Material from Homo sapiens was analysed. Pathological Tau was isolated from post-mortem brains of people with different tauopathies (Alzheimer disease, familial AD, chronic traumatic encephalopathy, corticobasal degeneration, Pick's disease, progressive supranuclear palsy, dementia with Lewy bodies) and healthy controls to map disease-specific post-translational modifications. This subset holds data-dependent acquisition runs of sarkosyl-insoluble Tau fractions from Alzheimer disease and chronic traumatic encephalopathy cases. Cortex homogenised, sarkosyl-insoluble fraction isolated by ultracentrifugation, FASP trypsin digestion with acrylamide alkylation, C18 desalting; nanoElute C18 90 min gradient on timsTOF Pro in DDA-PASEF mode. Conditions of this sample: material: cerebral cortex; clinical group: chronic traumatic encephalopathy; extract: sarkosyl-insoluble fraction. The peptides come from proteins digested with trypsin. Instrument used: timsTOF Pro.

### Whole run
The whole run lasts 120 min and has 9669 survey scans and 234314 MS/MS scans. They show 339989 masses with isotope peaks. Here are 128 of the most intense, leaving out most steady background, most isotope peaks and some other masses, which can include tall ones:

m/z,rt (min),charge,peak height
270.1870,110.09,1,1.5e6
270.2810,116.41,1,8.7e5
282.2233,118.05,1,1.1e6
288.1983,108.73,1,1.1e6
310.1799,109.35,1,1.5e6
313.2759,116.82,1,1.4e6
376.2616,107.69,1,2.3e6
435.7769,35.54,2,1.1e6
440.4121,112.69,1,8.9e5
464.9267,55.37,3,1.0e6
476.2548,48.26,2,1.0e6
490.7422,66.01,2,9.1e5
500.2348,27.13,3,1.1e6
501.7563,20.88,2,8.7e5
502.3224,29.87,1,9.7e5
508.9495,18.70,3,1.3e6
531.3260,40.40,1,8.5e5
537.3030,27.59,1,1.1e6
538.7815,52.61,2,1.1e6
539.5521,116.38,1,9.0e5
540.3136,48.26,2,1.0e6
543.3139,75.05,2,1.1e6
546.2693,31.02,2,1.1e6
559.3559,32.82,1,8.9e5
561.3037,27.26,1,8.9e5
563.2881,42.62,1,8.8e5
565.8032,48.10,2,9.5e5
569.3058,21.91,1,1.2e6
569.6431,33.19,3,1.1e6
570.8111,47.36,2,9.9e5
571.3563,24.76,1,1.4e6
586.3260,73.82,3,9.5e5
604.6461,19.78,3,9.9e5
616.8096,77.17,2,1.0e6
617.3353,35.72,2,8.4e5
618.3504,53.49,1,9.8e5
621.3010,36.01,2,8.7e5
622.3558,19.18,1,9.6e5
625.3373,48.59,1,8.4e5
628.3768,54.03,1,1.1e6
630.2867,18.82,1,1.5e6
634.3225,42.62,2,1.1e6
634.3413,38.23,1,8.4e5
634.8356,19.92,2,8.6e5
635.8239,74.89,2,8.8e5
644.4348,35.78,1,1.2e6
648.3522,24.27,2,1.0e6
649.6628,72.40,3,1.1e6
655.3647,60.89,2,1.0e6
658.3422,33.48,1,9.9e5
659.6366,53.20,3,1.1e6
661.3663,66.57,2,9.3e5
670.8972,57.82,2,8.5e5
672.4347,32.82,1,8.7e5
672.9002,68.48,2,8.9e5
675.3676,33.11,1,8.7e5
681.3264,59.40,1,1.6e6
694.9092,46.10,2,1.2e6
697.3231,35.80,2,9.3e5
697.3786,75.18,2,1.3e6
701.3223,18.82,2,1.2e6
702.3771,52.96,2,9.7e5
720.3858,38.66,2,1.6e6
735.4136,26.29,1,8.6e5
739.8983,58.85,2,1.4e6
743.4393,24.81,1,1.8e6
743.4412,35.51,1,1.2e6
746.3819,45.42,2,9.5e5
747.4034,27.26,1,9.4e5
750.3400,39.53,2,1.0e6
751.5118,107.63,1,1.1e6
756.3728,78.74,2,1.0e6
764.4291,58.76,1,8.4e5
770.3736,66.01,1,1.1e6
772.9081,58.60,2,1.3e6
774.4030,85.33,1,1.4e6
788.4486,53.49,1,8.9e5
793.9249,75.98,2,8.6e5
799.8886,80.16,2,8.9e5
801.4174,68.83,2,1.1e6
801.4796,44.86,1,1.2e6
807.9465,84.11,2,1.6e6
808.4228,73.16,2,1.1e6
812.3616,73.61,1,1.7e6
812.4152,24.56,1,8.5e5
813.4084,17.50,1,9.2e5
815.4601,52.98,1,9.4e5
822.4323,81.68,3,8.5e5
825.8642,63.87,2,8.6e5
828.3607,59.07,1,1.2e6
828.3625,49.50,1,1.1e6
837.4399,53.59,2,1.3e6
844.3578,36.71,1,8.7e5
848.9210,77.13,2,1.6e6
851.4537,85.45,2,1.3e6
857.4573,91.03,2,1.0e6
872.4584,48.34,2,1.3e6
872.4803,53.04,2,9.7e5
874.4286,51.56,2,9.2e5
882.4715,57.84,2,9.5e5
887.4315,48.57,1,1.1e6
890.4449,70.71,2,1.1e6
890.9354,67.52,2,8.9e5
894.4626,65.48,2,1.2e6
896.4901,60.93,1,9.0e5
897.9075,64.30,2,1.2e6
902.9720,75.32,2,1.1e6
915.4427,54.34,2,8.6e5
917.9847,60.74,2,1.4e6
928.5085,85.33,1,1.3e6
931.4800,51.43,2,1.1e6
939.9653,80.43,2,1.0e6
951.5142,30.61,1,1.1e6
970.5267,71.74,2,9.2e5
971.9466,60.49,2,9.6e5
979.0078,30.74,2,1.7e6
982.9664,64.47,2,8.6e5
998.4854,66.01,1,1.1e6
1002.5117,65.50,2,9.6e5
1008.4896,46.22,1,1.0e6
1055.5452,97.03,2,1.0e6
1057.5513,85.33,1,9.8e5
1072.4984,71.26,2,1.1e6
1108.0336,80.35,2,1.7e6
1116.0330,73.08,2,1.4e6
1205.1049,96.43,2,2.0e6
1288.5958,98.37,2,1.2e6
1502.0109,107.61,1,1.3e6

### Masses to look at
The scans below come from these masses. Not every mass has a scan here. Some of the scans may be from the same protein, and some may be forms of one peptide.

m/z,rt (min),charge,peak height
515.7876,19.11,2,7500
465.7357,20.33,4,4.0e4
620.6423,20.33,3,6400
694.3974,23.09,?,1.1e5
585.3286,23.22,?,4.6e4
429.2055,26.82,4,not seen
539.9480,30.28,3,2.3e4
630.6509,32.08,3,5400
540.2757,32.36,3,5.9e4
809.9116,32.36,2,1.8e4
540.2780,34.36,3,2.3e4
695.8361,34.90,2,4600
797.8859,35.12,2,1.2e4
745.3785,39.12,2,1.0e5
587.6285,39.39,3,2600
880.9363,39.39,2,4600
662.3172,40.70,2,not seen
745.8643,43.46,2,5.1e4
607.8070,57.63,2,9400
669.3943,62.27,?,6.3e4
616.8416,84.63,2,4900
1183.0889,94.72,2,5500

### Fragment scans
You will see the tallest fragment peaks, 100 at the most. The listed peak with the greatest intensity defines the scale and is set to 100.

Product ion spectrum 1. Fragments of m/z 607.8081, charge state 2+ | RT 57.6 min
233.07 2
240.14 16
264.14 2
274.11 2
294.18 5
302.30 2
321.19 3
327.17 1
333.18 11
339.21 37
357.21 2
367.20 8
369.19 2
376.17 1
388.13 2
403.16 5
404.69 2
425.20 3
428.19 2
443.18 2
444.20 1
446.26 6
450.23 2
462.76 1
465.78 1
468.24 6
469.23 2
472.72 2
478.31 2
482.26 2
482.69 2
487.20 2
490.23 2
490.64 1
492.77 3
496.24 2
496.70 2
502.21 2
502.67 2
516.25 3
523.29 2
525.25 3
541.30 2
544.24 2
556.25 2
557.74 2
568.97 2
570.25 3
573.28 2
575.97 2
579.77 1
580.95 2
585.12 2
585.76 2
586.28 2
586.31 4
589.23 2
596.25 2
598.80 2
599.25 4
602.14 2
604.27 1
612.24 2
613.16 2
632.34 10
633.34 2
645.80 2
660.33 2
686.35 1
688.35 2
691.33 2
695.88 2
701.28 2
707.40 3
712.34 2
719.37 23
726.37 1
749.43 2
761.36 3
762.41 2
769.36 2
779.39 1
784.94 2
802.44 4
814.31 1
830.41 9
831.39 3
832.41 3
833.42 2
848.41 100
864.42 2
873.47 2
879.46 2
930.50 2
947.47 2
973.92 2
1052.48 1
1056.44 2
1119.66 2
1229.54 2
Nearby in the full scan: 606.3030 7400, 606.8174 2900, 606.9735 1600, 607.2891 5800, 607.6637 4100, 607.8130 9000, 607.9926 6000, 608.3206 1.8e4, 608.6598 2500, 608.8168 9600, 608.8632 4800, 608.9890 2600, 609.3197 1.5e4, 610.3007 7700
First choice: AD[-18.0106]VVESWIGEK
How sure: strong
Alternative assignments: none
From: Spectrin alpha chain, non-erythrocytic 1 (SPTAN1, Q13813)
What each peak is: 333.18 (y(3)) | 446.26 (y(4)) | 632.34 (y(5)) | 719.37 (y(6)) | 848.41 (y(7)) | 947.47 (y(8)) | 367.20 (b(4)) | 496.24 (b(5)) | 769.36 (b(7)) | 830.41 (y(7)-18) | 831.39 (y(7)-17) | 864.42 (b(8)-18) | 240.14 (a(3)) | 339.21 (a(4)) | 598.80 (parent-18^2) | 403.16 (ESW internal)

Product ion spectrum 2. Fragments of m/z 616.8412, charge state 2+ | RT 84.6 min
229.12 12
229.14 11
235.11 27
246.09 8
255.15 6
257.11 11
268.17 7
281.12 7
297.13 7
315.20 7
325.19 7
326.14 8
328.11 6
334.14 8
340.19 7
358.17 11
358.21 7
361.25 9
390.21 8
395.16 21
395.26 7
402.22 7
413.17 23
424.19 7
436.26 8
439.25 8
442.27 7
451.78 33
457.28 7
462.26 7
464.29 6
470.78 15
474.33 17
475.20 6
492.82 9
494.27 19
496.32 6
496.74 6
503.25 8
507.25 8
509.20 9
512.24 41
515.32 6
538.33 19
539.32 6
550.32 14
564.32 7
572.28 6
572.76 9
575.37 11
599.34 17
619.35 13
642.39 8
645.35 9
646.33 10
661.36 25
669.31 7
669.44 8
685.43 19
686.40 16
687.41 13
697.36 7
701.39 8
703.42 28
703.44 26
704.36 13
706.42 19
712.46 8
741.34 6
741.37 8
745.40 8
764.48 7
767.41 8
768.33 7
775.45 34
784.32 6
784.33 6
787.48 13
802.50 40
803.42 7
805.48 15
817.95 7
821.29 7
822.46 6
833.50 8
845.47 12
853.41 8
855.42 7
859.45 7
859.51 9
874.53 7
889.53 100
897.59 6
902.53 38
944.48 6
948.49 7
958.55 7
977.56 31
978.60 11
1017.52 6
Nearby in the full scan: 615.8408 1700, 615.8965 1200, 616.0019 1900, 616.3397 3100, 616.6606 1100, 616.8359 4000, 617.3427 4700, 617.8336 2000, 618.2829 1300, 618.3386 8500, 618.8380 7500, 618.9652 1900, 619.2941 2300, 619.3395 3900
First choice: [+27.9949]-DLSSVQTLLTK
How sure: moderate
Alternative assignments: DLS[+27.9949]SVQTLLTK [very weak]
From: Spectrin alpha chain, non-erythrocytic 1 (SPTAN1, Q13813)
What each peak is (top candidate): 361.25 (y(3)) | 474.33 (y(4)) | 575.37 (y(5)) | 703.44 (y(6)) | 802.50 (y(7)) | 889.53 (y(8)) | 257.11 (b(2)) | 685.43 (y(6)-18) | 686.40 (y(6)-17) | 436.26 (y(8)-18^2) | 958.55 (y(9)-18) | 413.17 (b(4)-18) | 512.24 (b(5)-18) | 741.34 (b(7)-18) | 855.42 (b(8)-17) | 229.12 (a(2)) | 442.27 (VQTL internal)

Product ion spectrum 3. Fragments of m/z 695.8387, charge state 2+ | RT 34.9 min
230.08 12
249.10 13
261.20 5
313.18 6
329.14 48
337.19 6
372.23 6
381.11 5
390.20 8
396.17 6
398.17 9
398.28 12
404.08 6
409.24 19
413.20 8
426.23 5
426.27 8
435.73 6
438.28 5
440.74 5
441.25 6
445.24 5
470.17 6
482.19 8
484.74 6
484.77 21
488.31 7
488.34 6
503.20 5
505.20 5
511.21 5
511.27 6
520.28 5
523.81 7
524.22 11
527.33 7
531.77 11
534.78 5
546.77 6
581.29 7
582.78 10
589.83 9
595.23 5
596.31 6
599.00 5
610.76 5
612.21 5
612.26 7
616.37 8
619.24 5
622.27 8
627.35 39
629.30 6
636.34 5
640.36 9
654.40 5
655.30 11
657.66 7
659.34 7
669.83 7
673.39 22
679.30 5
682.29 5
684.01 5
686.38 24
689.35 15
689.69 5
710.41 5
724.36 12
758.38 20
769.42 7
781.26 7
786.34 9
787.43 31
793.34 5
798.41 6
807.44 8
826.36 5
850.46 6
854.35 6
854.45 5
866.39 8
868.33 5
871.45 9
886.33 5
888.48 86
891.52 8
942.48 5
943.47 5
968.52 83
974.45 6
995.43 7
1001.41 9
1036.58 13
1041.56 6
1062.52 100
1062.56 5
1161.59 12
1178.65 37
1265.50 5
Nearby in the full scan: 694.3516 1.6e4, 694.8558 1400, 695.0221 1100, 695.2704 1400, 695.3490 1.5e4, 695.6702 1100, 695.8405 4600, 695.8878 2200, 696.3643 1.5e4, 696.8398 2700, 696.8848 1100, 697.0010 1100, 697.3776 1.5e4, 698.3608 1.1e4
First choice: NDVC[+71.0371]TNGQDLIK
How sure: very strong
Alternative assignments: none
From: Spectrin alpha chain, non-erythrocytic 1 (SPTAN1, Q13813)
What each peak is: 488.31 (y(4)) | 616.37 (y(5)) | 673.39 (y(6)) | 787.43 (y(7)) | 888.48 (y(8)) | 1062.52 (y(9)) | 531.77 (y(9)^2) | 1161.59 (y(10)) | 581.29 (y(10)^2) | 230.08 (b(2)) | 329.14 (b(3)) | 503.20 (b(4)) | 769.42 (y(7)-18) | 871.45 (y(8)-17) | 435.73 (y(8)-18^2) | 886.33 (b(8)-17)

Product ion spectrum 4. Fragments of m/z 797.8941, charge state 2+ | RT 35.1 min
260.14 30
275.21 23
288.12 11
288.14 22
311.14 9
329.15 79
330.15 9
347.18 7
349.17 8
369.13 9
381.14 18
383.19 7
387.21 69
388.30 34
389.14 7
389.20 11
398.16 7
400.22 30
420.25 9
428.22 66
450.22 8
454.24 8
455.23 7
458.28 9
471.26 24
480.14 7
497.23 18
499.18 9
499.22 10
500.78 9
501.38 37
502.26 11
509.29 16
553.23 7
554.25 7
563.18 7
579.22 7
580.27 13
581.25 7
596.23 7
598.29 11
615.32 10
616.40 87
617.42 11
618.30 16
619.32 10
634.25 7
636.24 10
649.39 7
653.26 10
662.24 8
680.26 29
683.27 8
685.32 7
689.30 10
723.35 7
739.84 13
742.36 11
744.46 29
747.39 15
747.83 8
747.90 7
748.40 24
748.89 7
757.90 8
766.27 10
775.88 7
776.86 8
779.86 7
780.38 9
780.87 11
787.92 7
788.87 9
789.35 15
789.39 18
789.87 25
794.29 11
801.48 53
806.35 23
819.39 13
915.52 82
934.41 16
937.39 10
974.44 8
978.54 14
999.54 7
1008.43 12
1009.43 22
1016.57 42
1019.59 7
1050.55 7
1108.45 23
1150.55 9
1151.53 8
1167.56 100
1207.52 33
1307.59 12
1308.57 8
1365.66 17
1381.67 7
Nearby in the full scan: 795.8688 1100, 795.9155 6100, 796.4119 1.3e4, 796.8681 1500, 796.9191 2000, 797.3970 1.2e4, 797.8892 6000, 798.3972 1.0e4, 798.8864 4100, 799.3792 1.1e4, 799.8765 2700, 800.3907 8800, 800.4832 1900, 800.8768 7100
First choice: VNDVC[+47.9847]TNGQDLIKK
How sure: strong
Alternative assignments: none
From: Spectrin alpha chain, non-erythrocytic 1 (SPTAN1, Q13813)
What each peak is: 275.21 (y(2)) | 388.30 (y(3)) | 501.38 (y(4)) | 616.40 (y(5)) | 744.46 (y(6)) | 801.48 (y(7)) | 915.52 (y(8)) | 1016.57 (y(9)) | 1167.56 (y(10)) | 1381.67 (y(12)) | 329.15 (b(3)) | 428.22 (b(4)) | 579.22 (b(5)) | 680.26 (b(6)) | 794.29 (b(7)) | 999.54 (y(9)-17) | 1150.55 (y(10)-17) | 739.84 (y(13)-17^2) | 311.14 (b(3)-18) | 662.24 (b(6)-18) | 400.22 (a(4)) | 788.87 (parent-18^2) | 789.39 (parent-17^2) | 480.14 (NDVC[+47.9847] internal)

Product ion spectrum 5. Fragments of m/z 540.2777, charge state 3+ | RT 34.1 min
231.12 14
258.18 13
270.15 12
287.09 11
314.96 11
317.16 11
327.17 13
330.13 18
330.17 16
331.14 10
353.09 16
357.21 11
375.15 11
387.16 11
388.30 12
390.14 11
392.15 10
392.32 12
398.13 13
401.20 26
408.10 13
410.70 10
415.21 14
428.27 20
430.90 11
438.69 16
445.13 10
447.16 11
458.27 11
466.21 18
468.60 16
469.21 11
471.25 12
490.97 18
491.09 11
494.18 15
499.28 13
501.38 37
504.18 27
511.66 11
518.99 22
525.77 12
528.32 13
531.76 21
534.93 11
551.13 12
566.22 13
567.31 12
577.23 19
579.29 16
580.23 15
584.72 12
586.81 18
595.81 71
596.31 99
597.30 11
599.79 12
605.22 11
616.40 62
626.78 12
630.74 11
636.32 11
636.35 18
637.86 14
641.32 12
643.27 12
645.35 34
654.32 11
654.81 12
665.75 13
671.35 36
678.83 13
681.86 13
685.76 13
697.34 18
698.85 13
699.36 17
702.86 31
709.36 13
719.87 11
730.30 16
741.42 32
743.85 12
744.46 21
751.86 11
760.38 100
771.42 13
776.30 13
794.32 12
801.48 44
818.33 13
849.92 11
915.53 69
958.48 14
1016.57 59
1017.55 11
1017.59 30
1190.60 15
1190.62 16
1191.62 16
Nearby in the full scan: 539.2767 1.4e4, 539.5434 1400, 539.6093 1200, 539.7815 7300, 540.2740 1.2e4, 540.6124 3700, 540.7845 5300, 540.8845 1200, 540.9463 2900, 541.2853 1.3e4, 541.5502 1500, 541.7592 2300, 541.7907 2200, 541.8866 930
Relative to scan 4, this peptide measures about 24.04 Da heavier. Recurring here: that scan's y(3), y(4), y(5), y(6), y(7), y(8) and y(9). Moved by the same mass: that scan's b(7) to 818.33.
First choice: VN[+0.9840]DVC[+71.0371]TNGQDLIKK
How sure: very strong
Alternative assignments: none
From: Spectrin alpha chain, non-erythrocytic 1 (SPTAN1, Q13813)
What each peak is: 388.30 (y(3)) | 501.38 (y(4)) | 616.40 (y(5)) | 744.46 (y(6)) | 801.48 (y(7)) | 915.53 (y(8)) | 458.27 (y(8)^2) | 1016.57 (y(9)) | 1190.62 (y(10)) | 595.81 (y(10)^2) | 645.35 (y(11)^2) | 702.86 (y(12)^2) | 760.38 (y(13)^2) | 330.13 (b(3)) | 818.33 (b(7)) | 258.18 (y(2)-17) | 586.81 (y(10)-18^2) | 636.35 (y(11)-18^2) | 751.86 (y(13)-17^2) | 447.16 (C[+71.0371]TNG internal) | 504.18 (N[+0.9840]DVC[+71.0371] internal) | 596.31 (y(10)^2+i) | 1191.62 (y(10)+i)

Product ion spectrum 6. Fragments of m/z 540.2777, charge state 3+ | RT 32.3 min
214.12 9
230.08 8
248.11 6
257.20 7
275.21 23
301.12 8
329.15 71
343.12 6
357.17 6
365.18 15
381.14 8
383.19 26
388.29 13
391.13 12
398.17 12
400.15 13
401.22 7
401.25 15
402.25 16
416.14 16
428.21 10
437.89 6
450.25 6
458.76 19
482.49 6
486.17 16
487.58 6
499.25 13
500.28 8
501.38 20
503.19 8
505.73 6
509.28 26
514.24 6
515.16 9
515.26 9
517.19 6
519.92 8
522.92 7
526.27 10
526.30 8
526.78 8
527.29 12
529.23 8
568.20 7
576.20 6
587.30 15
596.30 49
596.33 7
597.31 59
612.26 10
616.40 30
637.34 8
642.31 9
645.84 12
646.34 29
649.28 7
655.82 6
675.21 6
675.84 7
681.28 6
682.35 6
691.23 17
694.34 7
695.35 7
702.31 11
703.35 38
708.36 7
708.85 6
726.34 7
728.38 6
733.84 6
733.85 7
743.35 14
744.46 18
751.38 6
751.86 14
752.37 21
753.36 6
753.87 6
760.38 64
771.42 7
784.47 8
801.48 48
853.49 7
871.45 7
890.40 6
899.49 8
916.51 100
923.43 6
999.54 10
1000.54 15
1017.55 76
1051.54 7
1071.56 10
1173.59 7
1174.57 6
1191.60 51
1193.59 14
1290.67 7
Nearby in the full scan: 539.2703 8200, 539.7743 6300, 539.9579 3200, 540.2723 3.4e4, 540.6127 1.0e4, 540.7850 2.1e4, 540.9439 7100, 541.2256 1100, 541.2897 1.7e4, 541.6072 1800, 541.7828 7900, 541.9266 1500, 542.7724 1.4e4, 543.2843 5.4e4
Same precursor as scan 5, but 2 min earlier. A modification may sit on another residue here, which would move the fragments between the two sites. Shared peaks include that scan's y(3), y(4), y(5), y(6), y(7) and y(13)^2.
First choice: VNDVC[+71.0371]TN[+0.9840]GQDLIKK
How sure: very strong
Alternative assignments: none
From: Spectrin alpha chain, non-erythrocytic 1 (SPTAN1, Q13813)
What each peak is: 275.21 (y(2)) | 388.29 (y(3)) | 501.38 (y(4)) | 616.40 (y(5)) | 744.46 (y(6)) | 801.48 (y(7)) | 401.25 (y(7)^2) | 916.51 (y(8)) | 458.76 (y(8)^2) | 1017.55 (y(9)) | 509.28 (y(9)^2) | 1191.60 (y(10)) | 596.30 (y(10)^2) | 1290.67 (y(11)) | 645.84 (y(11)^2) | 703.35 (y(12)^2) | 760.38 (y(13)^2) | 214.12 (b(2)) | 329.15 (b(3)) | 428.21 (b(4)) | 257.20 (y(2)-18) | 784.47 (y(7)-17) | 899.49 (y(8)-17) | 999.54 (y(9)-18) | 1000.54 (y(9)-17) | 500.28 (y(9)-18^2) | 1173.59 (y(10)-18) | 1174.57 (y(10)-17) | 587.30 (y(10)-18^2) | 637.34 (y(11)-17^2) | 694.34 (y(12)-18^2) | 751.38 (y(13)-18^2) | 751.86 (y(13)-17^2) | 230.08 (ND internal) | 357.17 (QDL internal) | 391.13 (C[+71.0371]TN[+0.9840] internal) | 416.14 (N[+0.9840]GQD internal) | 503.19 (NDVC[+71.0371] internal) | 752.37 (y(13)-17^2+i)

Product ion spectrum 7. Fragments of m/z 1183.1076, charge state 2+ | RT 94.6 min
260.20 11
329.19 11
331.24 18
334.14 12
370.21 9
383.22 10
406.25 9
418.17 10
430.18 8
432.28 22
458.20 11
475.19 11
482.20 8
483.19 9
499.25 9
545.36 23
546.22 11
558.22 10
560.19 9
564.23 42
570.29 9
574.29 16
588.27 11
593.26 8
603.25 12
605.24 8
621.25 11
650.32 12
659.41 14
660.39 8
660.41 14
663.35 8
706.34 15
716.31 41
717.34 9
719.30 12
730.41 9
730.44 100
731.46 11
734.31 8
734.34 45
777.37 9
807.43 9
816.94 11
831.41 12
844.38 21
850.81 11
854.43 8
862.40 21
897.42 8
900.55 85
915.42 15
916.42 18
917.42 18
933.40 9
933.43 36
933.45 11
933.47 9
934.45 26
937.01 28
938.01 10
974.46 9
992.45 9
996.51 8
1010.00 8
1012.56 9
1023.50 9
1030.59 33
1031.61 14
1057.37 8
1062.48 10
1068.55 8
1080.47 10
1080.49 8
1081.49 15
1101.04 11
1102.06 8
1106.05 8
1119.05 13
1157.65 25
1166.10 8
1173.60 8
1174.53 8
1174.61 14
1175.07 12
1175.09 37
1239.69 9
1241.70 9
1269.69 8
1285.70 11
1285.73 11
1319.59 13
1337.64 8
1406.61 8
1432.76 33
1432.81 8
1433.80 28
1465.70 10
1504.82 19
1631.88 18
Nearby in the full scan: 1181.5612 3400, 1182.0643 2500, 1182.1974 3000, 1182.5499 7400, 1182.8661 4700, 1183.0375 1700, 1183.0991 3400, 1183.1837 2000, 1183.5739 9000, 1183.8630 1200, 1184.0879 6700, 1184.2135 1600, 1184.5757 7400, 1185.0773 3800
First choice: ETFDAGLQAFQQEGIANITALK
How sure: very strong
Alternative assignments: none
From: Spectrin alpha chain, non-erythrocytic 1 (SPTAN1, Q13813)
What each peak is: 260.20 (y(2)) | 331.24 (y(3)) | 432.28 (y(4)) | 545.36 (y(5)) | 659.41 (y(6)) | 730.44 (y(7)) | 900.55 (y(9)) | 1157.65 (y(11)) | 1285.70 (y(12)) | 1432.76 (y(13)) | 1631.88 (y(15)) | 937.01 (y(18)^2) | 564.23 (b(5)) | 621.25 (b(6)) | 734.34 (b(7)) | 862.40 (b(8)) | 933.43 (b(9)) | 1080.49 (b(10)) | 1012.56 (y(10)-17) | 807.43 (y(15)-18^2) | 475.19 (b(4)-18) | 546.22 (b(5)-18) | 603.25 (b(6)-18) | 716.31 (b(7)-18) | 844.38 (b(8)-18) | 915.42 (b(9)-18) | 916.42 (b(9)-17) | 1062.48 (b(10)-18) | 1319.59 (b(12)-17) | 706.34 (a(7)) | 1174.61 (parent-17^2) | 370.21 (AGLQ internal) | 917.42 (b(9)-17+i)

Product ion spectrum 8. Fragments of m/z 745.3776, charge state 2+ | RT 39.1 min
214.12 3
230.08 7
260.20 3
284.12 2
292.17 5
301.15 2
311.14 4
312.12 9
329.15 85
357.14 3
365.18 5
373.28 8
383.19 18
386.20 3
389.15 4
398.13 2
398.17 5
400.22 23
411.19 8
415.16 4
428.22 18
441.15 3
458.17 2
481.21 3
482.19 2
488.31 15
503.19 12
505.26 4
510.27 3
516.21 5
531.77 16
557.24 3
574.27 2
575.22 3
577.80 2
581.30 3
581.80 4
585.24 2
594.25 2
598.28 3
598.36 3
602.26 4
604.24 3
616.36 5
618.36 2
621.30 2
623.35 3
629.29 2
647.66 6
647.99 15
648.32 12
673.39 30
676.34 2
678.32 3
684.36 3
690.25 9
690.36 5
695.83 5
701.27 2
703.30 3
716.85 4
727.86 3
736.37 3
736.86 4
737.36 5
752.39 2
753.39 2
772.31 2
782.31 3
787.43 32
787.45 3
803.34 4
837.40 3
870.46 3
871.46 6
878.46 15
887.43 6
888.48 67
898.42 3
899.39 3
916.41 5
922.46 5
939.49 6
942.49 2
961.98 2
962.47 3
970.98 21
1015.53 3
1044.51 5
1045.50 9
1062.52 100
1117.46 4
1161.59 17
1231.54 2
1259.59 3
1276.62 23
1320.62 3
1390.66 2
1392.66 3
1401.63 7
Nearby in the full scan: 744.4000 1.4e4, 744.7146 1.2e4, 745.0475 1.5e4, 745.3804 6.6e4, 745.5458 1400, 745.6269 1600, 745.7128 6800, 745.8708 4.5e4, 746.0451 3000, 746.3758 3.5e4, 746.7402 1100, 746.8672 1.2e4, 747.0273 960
Relative to scan 3, the neutral mass is about 99.08 Da heavier. Shared peaks include that scan's y(5), y(6), y(7), y(8), y(9), y(9)^2, y(10) and y(10)^2. Moved by the same mass: that scan's b(3) to 428.22 (b(4) here), b(4) to 602.26 (b(5) here).
First choice: VNDVC[+71.0371]TNGQDLIK
How sure: very strong
Alternative assignments: none
From: Spectrin alpha chain, non-erythrocytic 1 (SPTAN1, Q13813)
What each peak is: 260.20 (y(2)) | 373.28 (y(3)) | 488.31 (y(4)) | 616.36 (y(5)) | 673.39 (y(6)) | 787.43 (y(7)) | 888.48 (y(8)) | 1062.52 (y(9)) | 531.77 (y(9)^2) | 1161.59 (y(10)) | 581.30 (y(10)^2) | 1276.62 (y(11)) | 1390.66 (y(12)) | 695.83 (y(12)^2) | 214.12 (b(2)) | 329.15 (b(3)) | 428.22 (b(4)) | 602.26 (b(5)) | 703.30 (b(6)) | 1117.46 (b(10)) | 598.36 (y(5)-18) | 870.46 (y(8)-18) | 871.46 (y(8)-17) | 1044.51 (y(9)-18) | 1045.50 (y(9)-17) | 1259.59 (y(11)-17) | 311.14 (b(3)-18) | 312.12 (b(3)-17) | 411.19 (b(4)-17) | 585.24 (b(5)-17) | 301.15 (a(3)) | 400.22 (a(4)) | 574.27 (a(5)) | 736.37 (parent-18^2) | 736.86 (parent-17^2) | 230.08 (ND internal) | 389.15 (DVC[+71.0371] internal) | 415.16 (NGQD internal) | 503.19 (NDVC[+71.0371] internal) | 581.80 (y(10)^2+i) | 737.36 (parent-17^2+i)

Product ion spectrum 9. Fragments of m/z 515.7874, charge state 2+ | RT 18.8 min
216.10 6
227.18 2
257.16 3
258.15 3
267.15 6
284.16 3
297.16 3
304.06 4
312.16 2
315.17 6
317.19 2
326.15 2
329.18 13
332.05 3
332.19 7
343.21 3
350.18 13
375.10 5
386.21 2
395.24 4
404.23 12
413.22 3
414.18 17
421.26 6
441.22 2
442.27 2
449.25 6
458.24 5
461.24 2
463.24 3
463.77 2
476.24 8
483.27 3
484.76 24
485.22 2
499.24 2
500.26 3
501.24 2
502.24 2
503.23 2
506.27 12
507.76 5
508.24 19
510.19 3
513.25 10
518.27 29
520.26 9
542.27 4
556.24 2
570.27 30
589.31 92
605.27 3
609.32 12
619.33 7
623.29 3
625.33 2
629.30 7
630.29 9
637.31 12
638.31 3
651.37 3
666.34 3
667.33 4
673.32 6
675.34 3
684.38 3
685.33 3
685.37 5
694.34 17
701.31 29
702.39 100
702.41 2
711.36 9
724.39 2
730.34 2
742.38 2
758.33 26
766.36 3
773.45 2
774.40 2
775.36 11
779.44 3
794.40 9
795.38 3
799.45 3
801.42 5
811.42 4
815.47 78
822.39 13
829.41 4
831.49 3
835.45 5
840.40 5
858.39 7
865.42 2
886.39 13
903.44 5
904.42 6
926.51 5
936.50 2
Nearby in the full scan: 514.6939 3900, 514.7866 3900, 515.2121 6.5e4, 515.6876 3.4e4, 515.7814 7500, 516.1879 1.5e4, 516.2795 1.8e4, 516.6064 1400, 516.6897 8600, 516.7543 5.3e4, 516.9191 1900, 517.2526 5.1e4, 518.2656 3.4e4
First choice: SQLLANSAAR
How sure: very strong
Alternative assignments: none
From: Spectrin alpha chain, non-erythrocytic 1 (SPTAN1, Q13813)
What each peak is: 317.19 (y(3)) | 404.23 (y(4)) | 518.27 (y(5)) | 589.31 (y(6)) | 702.39 (y(7)) | 815.47 (y(8)) | 216.10 (b(2)) | 329.18 (b(3)) | 442.27 (b(4)) | 386.21 (y(4)-18) | 500.26 (y(5)-18) | 501.24 (y(5)-17) | 684.38 (y(7)-18) | 685.37 (y(7)-17) | 926.51 (y(9)-17) | 312.16 (b(3)-17)

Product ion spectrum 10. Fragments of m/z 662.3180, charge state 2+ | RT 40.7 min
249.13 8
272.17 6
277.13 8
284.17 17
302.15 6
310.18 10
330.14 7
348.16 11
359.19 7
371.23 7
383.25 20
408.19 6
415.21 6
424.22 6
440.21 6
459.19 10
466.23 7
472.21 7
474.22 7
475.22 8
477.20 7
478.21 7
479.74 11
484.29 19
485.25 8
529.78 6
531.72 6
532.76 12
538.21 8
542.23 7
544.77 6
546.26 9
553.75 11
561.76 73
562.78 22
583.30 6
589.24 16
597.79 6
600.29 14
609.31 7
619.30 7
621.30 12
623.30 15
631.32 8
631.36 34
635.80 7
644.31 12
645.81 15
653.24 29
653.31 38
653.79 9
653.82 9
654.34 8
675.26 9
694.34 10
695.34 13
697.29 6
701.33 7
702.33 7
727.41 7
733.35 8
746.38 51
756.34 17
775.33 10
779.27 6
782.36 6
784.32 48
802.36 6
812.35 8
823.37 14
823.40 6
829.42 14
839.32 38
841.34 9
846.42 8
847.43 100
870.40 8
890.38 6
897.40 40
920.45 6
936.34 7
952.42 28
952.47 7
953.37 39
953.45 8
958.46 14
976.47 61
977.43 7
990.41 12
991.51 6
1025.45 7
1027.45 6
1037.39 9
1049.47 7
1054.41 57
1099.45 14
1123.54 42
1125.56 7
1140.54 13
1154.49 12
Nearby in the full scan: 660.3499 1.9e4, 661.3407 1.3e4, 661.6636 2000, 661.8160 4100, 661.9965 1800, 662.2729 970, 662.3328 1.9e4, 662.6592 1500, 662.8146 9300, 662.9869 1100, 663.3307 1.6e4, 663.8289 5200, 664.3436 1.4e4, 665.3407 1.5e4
First choice: EAFETDFTVHK
How sure: very strong
Alternative assignments: none
From: Spectrin alpha chain, non-erythrocytic 1 (SPTAN1, Q13813)
What each peak is: 284.17 (y(2)) | 383.25 (y(3)) | 484.29 (y(4)) | 631.36 (y(5)) | 746.38 (y(6)) | 847.43 (y(7)) | 424.22 (y(7)^2) | 976.47 (y(8)) | 1123.54 (y(9)) | 597.79 (y(10)^2) | 348.16 (b(3)) | 477.20 (b(4)) | 829.42 (y(7)-18) | 415.21 (y(7)-18^2) | 958.46 (y(8)-18) | 479.74 (y(8)-18^2) | 553.75 (y(9)-17^2) | 330.14 (b(3)-18) | 459.19 (b(4)-18) | 675.26 (b(6)-18) | 653.31 (parent-18^2) | 653.79 (parent-17^2) | 485.25 (FTVH internal)

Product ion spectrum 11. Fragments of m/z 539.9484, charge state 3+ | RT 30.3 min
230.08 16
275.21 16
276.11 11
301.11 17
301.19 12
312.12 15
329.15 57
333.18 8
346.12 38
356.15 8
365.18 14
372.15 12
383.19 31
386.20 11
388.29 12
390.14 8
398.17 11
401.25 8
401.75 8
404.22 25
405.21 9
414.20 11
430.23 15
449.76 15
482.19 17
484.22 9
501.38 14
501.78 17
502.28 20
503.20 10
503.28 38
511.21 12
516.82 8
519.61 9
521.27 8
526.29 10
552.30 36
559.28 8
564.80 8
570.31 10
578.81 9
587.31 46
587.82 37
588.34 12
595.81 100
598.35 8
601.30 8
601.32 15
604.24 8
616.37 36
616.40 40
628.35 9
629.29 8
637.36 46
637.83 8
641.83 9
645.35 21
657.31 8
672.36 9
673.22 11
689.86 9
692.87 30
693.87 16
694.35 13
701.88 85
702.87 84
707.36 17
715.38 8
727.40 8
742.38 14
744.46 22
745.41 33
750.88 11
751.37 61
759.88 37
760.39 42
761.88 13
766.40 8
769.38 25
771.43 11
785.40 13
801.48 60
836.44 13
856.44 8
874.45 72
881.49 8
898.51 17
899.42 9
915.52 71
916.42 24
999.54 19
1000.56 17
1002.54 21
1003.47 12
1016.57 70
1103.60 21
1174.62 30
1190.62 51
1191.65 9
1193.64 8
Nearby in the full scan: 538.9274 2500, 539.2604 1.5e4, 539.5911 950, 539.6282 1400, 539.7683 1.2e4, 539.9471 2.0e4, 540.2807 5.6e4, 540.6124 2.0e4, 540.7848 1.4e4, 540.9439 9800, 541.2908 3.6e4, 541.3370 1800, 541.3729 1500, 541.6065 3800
Against scan 5, this peptide measures about 0.99 Da lighter. The peaks in common include that scan's y(6), y(7), y(8), y(9), y(10), y(10)^2, y(11)^2 and y(12)^2. Moved by the same mass, divided by the ion's charge: scan 5's y(13)^2 to 759.88.
First choice: VNDVC[+71.0371]TNGQDLIKK
How sure: very strong
Alternative assignments: none
From: Spectrin alpha chain, non-erythrocytic 1 (SPTAN1, Q13813)
What each peak is: 275.21 (y(2)) | 388.29 (y(3)) | 501.38 (y(4)) | 616.40 (y(5)) | 744.46 (y(6)) | 801.48 (y(7)) | 915.52 (y(8)) | 1016.57 (y(9)) | 1190.62 (y(10)) | 595.81 (y(10)^2) | 645.35 (y(11)^2) | 702.87 (y(12)^2) | 759.88 (y(13)^2) | 329.15 (b(3)) | 898.51 (y(8)-17) | 449.76 (y(8)-17^2) | 999.54 (y(9)-17) | 587.31 (y(10)-17^2) | 693.87 (y(12)-18^2) | 694.35 (y(12)-17^2) | 750.88 (y(13)-18^2) | 751.37 (y(13)-17^2) | 312.12 (b(3)-17) | 301.11 (GQD internal) | 390.14 (C[+71.0371]TN internal) | 414.20 (GQDL internal) | 760.39 (y(13)^2+i)
Likely co-fragmented peptide: SEEVATKEELVADAK/3 at m/z 540.28, with 346.12 (b(3)) | 404.22 (y(4)) | 503.28 (y(5)) | 616.37 (y(6)) | 745.41 (y(7)) | 1002.54 (y(9)) | 1103.60 (y(10))

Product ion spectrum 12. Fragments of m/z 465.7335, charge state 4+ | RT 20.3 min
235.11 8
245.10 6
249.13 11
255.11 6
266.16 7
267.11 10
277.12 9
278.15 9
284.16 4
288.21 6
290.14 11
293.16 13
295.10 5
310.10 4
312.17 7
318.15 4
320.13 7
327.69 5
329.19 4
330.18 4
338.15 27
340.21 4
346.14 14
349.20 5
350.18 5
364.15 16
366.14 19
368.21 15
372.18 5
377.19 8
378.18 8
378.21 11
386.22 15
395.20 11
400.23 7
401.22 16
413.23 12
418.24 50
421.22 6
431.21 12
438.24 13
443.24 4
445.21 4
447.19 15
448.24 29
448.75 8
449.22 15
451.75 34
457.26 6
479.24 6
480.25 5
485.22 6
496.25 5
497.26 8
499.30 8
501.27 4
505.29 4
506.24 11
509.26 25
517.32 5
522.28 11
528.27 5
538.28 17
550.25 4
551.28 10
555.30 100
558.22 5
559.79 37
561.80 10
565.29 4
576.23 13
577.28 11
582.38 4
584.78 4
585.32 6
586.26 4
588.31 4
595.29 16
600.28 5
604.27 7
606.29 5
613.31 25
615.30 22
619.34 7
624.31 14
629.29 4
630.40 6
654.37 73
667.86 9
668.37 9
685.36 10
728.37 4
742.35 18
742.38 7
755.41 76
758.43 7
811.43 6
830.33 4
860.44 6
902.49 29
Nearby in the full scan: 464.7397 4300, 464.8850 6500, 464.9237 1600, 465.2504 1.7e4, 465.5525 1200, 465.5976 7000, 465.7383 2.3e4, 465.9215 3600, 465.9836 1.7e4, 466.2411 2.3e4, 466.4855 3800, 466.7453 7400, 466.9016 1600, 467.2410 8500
First choice: KHEAFETDFTVHKDR
How sure: very strong
Alternative assignments: none
From: Spectrin alpha chain, non-erythrocytic 1 (SPTAN1, Q13813)
What each peak is: 290.14 (y(2)) | 418.24 (y(3)) | 555.30 (y(4)) | 278.15 (y(4)^2) | 654.37 (y(5)) | 327.69 (y(5)^2) | 755.41 (y(6)) | 378.21 (y(6)^2) | 902.49 (y(7)) | 451.75 (y(7)^2) | 509.26 (y(8)^2) | 559.79 (y(9)^2) | 624.31 (y(10)^2) | 266.16 (b(2)) | 395.20 (b(3)) | 613.31 (b(5)) | 742.35 (b(6)) | 400.23 (y(3)-18) | 401.22 (y(3)-17) | 538.28 (y(4)-17) | 443.24 (y(7)-17^2) | 551.28 (y(9)-17^2) | 615.30 (y(10)-18^2) | 249.13 (b(2)-17) | 377.19 (b(3)-18) | 378.18 (b(3)-17) | 448.24 (b(4)-18) | 449.22 (b(4)-17) | 595.29 (b(5)-18) | 585.32 (a(5)) | 267.11 (HE internal) | 320.13 (HEA-18 internal) | 338.15 (HEA internal) | 346.14 (TDF-18 internal) | 364.15 (TDF internal) | 480.25 (VHKD internal) | 485.22 (HEAF internal)
Likely co-fragmented peptide: RRPEIGGELGGPR/3 at m/z 465.26, with 329.19 (y(3)) | 386.22 (y(4)) | 499.30 (y(5)) | 742.38 (y(8))

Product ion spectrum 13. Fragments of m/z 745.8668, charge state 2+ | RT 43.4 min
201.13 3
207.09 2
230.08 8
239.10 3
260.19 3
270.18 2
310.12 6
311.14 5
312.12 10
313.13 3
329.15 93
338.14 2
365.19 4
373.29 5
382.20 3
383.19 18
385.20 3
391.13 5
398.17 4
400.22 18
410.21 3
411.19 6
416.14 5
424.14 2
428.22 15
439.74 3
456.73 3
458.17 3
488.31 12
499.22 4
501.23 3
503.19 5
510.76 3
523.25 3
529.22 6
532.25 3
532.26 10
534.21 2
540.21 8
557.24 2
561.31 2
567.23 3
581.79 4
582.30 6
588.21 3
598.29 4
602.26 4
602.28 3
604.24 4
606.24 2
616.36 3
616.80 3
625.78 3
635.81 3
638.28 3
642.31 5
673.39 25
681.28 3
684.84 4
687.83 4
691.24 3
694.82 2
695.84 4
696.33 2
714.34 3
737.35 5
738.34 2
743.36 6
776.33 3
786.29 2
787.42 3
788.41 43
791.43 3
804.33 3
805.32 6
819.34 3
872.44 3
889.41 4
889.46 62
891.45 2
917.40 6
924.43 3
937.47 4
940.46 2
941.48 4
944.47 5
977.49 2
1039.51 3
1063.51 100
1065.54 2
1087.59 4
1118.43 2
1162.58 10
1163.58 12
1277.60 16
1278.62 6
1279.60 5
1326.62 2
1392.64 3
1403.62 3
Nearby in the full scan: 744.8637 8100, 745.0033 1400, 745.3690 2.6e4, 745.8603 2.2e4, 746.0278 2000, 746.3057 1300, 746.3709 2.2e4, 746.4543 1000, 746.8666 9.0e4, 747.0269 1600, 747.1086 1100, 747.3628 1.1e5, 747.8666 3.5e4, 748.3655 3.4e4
Relative to scan 8, the neutral mass is about 0.98 Da heavier. Recurring here: that scan's b(3), b(4), b(5), y(2), y(3), y(4), y(5) and y(6). Moved by the same mass, divided by the ion's charge: scan 8's b(10) to 1118.43, y(7) to 788.41, y(8) to 889.46, y(9) to 1063.51, y(9)^2 to 532.26.
First choice: VNDVC[+71.0371]TN[+0.9840]GQDLIK
How sure: very strong
Alternative assignments: none
From: Spectrin alpha chain, non-erythrocytic 1 (SPTAN1, Q13813)
What each peak is: 260.19 (y(2)) | 373.29 (y(3)) | 488.31 (y(4)) | 616.36 (y(5)) | 673.39 (y(6)) | 788.41 (y(7)) | 889.46 (y(8)) | 1063.51 (y(9)) | 532.26 (y(9)^2) | 1162.58 (y(10)) | 581.79 (y(10)^2) | 1277.60 (y(11)) | 696.33 (y(12)^2) | 329.15 (b(3)) | 428.22 (b(4)) | 602.26 (b(5)) | 1118.43 (b(10)) | 872.44 (y(8)-17) | 523.25 (y(9)-18^2) | 311.14 (b(3)-18) | 312.12 (b(3)-17) | 410.21 (b(4)-18) | 411.19 (b(4)-17) | 400.22 (a(4)) | 737.35 (parent-17^2) | 230.08 (ND internal) | 416.14 (N[+0.9840]GQD internal) | 503.19 (NDVC[+71.0371] internal) | 1163.58 (y(10)+i)

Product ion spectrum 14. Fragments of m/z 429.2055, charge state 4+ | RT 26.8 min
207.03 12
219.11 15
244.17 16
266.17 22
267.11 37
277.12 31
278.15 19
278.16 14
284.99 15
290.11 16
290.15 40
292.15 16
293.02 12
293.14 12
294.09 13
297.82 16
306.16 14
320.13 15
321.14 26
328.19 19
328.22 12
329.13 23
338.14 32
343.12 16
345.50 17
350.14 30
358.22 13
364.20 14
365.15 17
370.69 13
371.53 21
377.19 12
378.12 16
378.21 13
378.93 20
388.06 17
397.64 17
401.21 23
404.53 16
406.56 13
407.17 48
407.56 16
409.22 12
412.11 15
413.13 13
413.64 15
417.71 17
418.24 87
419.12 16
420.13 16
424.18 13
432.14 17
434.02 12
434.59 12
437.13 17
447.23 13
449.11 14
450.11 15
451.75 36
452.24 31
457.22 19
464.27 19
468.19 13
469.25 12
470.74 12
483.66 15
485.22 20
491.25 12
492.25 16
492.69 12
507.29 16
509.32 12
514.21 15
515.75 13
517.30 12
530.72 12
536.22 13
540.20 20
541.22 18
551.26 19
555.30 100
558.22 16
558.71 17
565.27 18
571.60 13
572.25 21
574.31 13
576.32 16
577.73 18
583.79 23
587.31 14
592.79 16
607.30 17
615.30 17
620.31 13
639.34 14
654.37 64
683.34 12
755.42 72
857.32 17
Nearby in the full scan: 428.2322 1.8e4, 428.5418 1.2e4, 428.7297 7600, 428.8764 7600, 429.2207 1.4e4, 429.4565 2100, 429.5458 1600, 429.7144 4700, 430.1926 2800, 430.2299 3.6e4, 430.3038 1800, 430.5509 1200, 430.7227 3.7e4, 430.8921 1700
First choice: HEAFET[-18.0106]DFTVHKDR
How sure: weak
Alternative assignments: HEAFETD[-18.0106]FTVHKDR [very weak]; HEAFE[-18.0106]TDFTVHKDR [very weak]
From: Spectrin alpha chain, non-erythrocytic 1 (SPTAN1, Q13813)
What each peak is (top candidate): 290.15 (y(2)) | 418.24 (y(3)) | 555.30 (y(4)) | 278.15 (y(4)^2) | 654.37 (y(5)) | 755.42 (y(6)) | 378.21 (y(6)^2) | 451.75 (y(7)^2) | 615.30 (y(10)^2) | 267.11 (b(2)) | 338.14 (b(3)) | 485.22 (b(4)) | 530.72 (b(9)^2) | 401.21 (y(3)-17) | 320.13 (b(3)-18) | 457.22 (a(4))

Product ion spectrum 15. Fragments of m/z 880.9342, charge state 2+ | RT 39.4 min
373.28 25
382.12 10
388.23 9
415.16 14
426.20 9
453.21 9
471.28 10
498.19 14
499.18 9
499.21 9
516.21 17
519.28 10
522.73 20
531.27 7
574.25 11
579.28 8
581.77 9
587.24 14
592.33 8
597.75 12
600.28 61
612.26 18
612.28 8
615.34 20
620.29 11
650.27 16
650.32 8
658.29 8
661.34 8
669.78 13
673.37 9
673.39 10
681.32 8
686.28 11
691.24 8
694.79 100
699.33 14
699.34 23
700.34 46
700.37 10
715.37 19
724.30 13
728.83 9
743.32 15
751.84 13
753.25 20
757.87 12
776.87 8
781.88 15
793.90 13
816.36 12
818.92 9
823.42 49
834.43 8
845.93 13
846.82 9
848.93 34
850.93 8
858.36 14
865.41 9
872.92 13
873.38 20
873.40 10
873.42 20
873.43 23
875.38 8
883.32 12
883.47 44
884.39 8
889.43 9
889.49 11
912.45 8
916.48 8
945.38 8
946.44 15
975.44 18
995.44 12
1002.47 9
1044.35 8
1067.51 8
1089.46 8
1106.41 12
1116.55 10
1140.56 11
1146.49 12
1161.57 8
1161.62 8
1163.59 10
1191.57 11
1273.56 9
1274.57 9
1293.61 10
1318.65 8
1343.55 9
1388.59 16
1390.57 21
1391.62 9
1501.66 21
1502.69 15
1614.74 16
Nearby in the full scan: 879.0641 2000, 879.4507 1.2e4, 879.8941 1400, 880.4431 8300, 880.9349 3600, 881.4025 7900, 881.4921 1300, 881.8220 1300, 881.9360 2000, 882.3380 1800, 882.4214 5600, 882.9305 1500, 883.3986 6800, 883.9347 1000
Compared with scan 8, this peptide measures about 271.11 Da heavier. Recurring here: scan 8's y(3), y(6) and y(10). Shifted by that mass: scan 8's b(4) to 699.34 (b(6) here), b(5) to 873.38 (b(7) here), b(10) to 1388.59 (b(12) here).
First choice: DRVNDVC[+71.0371]TNGQDLIK
How sure: very strong
Alternative assignments: none
From: Spectrin alpha chain, non-erythrocytic 1 (SPTAN1, Q13813)
What each peak is: 373.28 (y(3)) | 673.39 (y(6)) | 1161.57 (y(10)) | 823.42 (y(14)^2) | 600.28 (b(5)) | 699.34 (b(6)) | 873.38 (b(7)) | 1273.56 (b(11)) | 1388.59 (b(12)) | 694.79 (b(12)^2) | 1501.66 (b(13)) | 1614.74 (b(14)) | 471.28 (y(4)-17) | 681.32 (b(6)-18) | 686.28 (b(12)-17^2) | 415.16 (NGQD internal) | 1274.57 (b(11)+i)

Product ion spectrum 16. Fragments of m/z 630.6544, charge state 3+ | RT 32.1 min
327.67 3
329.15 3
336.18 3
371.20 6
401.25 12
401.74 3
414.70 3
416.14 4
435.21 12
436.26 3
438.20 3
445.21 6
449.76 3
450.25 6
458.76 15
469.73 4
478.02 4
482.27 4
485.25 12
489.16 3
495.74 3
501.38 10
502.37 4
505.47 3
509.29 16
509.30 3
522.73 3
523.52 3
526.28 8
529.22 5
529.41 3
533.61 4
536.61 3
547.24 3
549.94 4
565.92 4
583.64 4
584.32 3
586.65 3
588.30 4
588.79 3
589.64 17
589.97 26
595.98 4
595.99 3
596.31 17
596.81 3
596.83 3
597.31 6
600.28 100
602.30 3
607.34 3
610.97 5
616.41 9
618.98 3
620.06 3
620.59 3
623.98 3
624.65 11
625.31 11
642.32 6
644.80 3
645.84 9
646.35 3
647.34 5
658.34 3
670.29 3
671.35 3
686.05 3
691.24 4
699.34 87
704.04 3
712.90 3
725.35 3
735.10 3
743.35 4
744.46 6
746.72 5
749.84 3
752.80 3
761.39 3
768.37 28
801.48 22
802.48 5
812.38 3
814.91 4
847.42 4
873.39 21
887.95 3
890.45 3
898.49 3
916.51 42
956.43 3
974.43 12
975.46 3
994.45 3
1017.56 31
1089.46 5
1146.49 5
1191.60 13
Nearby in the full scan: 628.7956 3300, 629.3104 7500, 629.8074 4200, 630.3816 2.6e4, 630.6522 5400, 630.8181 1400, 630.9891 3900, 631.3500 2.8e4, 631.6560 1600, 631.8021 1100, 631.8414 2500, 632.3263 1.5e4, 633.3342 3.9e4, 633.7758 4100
Compared with scan 5, this peptide measures about 271.13 Da heavier. Shared peaks include scan 5's y(4), y(5), y(6) and y(7). Moved by the same mass: that scan's b(7) to 1089.46 (b(9) here).
First choice: DRVNDVC[+71.0371]TN[+0.9840]GQDLIKK
How sure: very strong
Alternative assignments: none
From: Spectrin alpha chain, non-erythrocytic 1 (SPTAN1, Q13813)
What each peak is: 501.38 (y(4)) | 616.41 (y(5)) | 744.46 (y(6)) | 801.48 (y(7)) | 401.25 (y(7)^2) | 916.51 (y(8)) | 458.76 (y(8)^2) | 1017.56 (y(9)) | 509.29 (y(9)^2) | 1191.60 (y(10)) | 596.31 (y(10)^2) | 645.84 (y(11)^2) | 887.95 (y(15)^2) | 371.20 (b(3)) | 485.25 (b(4)) | 600.28 (b(5)) | 699.34 (b(6)) | 873.39 (b(7)) | 974.43 (b(8)) | 1089.46 (b(9)) | 1146.49 (b(10)) | 898.49 (y(8)-18) | 449.76 (y(8)-18^2) | 450.25 (y(8)-17^2) | 956.43 (b(8)-18) | 671.35 (a(6)) | 624.65 (parent-18^3) | 416.14 (N[+0.9840]GQD internal)

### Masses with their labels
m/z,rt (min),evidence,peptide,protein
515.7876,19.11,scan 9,SQLLANSAAR,SPTAN1
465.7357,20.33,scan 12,KHEAFETDFTVHKDR,SPTAN1
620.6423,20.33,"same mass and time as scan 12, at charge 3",KHEAFETDFTVHKDR,SPTAN1
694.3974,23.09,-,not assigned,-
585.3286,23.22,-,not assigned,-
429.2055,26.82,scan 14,HEAFET[-18.0106]DFTVHKDR (site uncertain),SPTAN1
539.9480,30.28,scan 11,VNDVC[+71.0371]TNGQDLIKK,SPTAN1
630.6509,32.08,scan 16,DRVNDVC[+71.0371]TN[+0.9840]GQDLIKK,SPTAN1
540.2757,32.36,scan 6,VNDVC[+71.0371]TN[+0.9840]GQDLIKK,SPTAN1
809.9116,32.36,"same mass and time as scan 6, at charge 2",VNDVC[+71.0371]TN[+0.9840]GQDLIKK,SPTAN1
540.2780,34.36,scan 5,VN[+0.9840]DVC[+71.0371]TNGQDLIKK,SPTAN1
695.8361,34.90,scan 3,NDVC[+71.0371]TNGQDLIK,SPTAN1
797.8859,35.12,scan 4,VNDVC[+47.9847]TNGQDLIKK,SPTAN1
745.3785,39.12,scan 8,VNDVC[+71.0371]TNGQDLIK,SPTAN1
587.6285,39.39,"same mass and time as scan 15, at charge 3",DRVNDVC[+71.0371]TNGQDLIK,SPTAN1
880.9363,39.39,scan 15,DRVNDVC[+71.0371]TNGQDLIK,SPTAN1
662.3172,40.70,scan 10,EAFETDFTVHK,SPTAN1
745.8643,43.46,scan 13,VNDVC[+71.0371]TN[+0.9840]GQDLIK,SPTAN1
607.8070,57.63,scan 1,AD[-18.0106]VVESWIGEK,SPTAN1
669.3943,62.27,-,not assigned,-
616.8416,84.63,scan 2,[+27.9949]-DLSSVQTLLTK (site uncertain),SPTAN1
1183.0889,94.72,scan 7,ETFDAGLQAFQQEGIANITALK,SPTAN1

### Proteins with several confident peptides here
- Scans 1, 2, 3, 4, 5, 6, 7, 8, 9, 10, 11, 12, 13, 14, 15 and 16: 12 peptides of Spectrin alpha chain, non-erythrocytic 1 (SPTAN1, Q13813). These scans cover residues 1911-1939, 1985-1995, 2007-2017, 2019-2040 and 2066-2075 of its 2472 residues.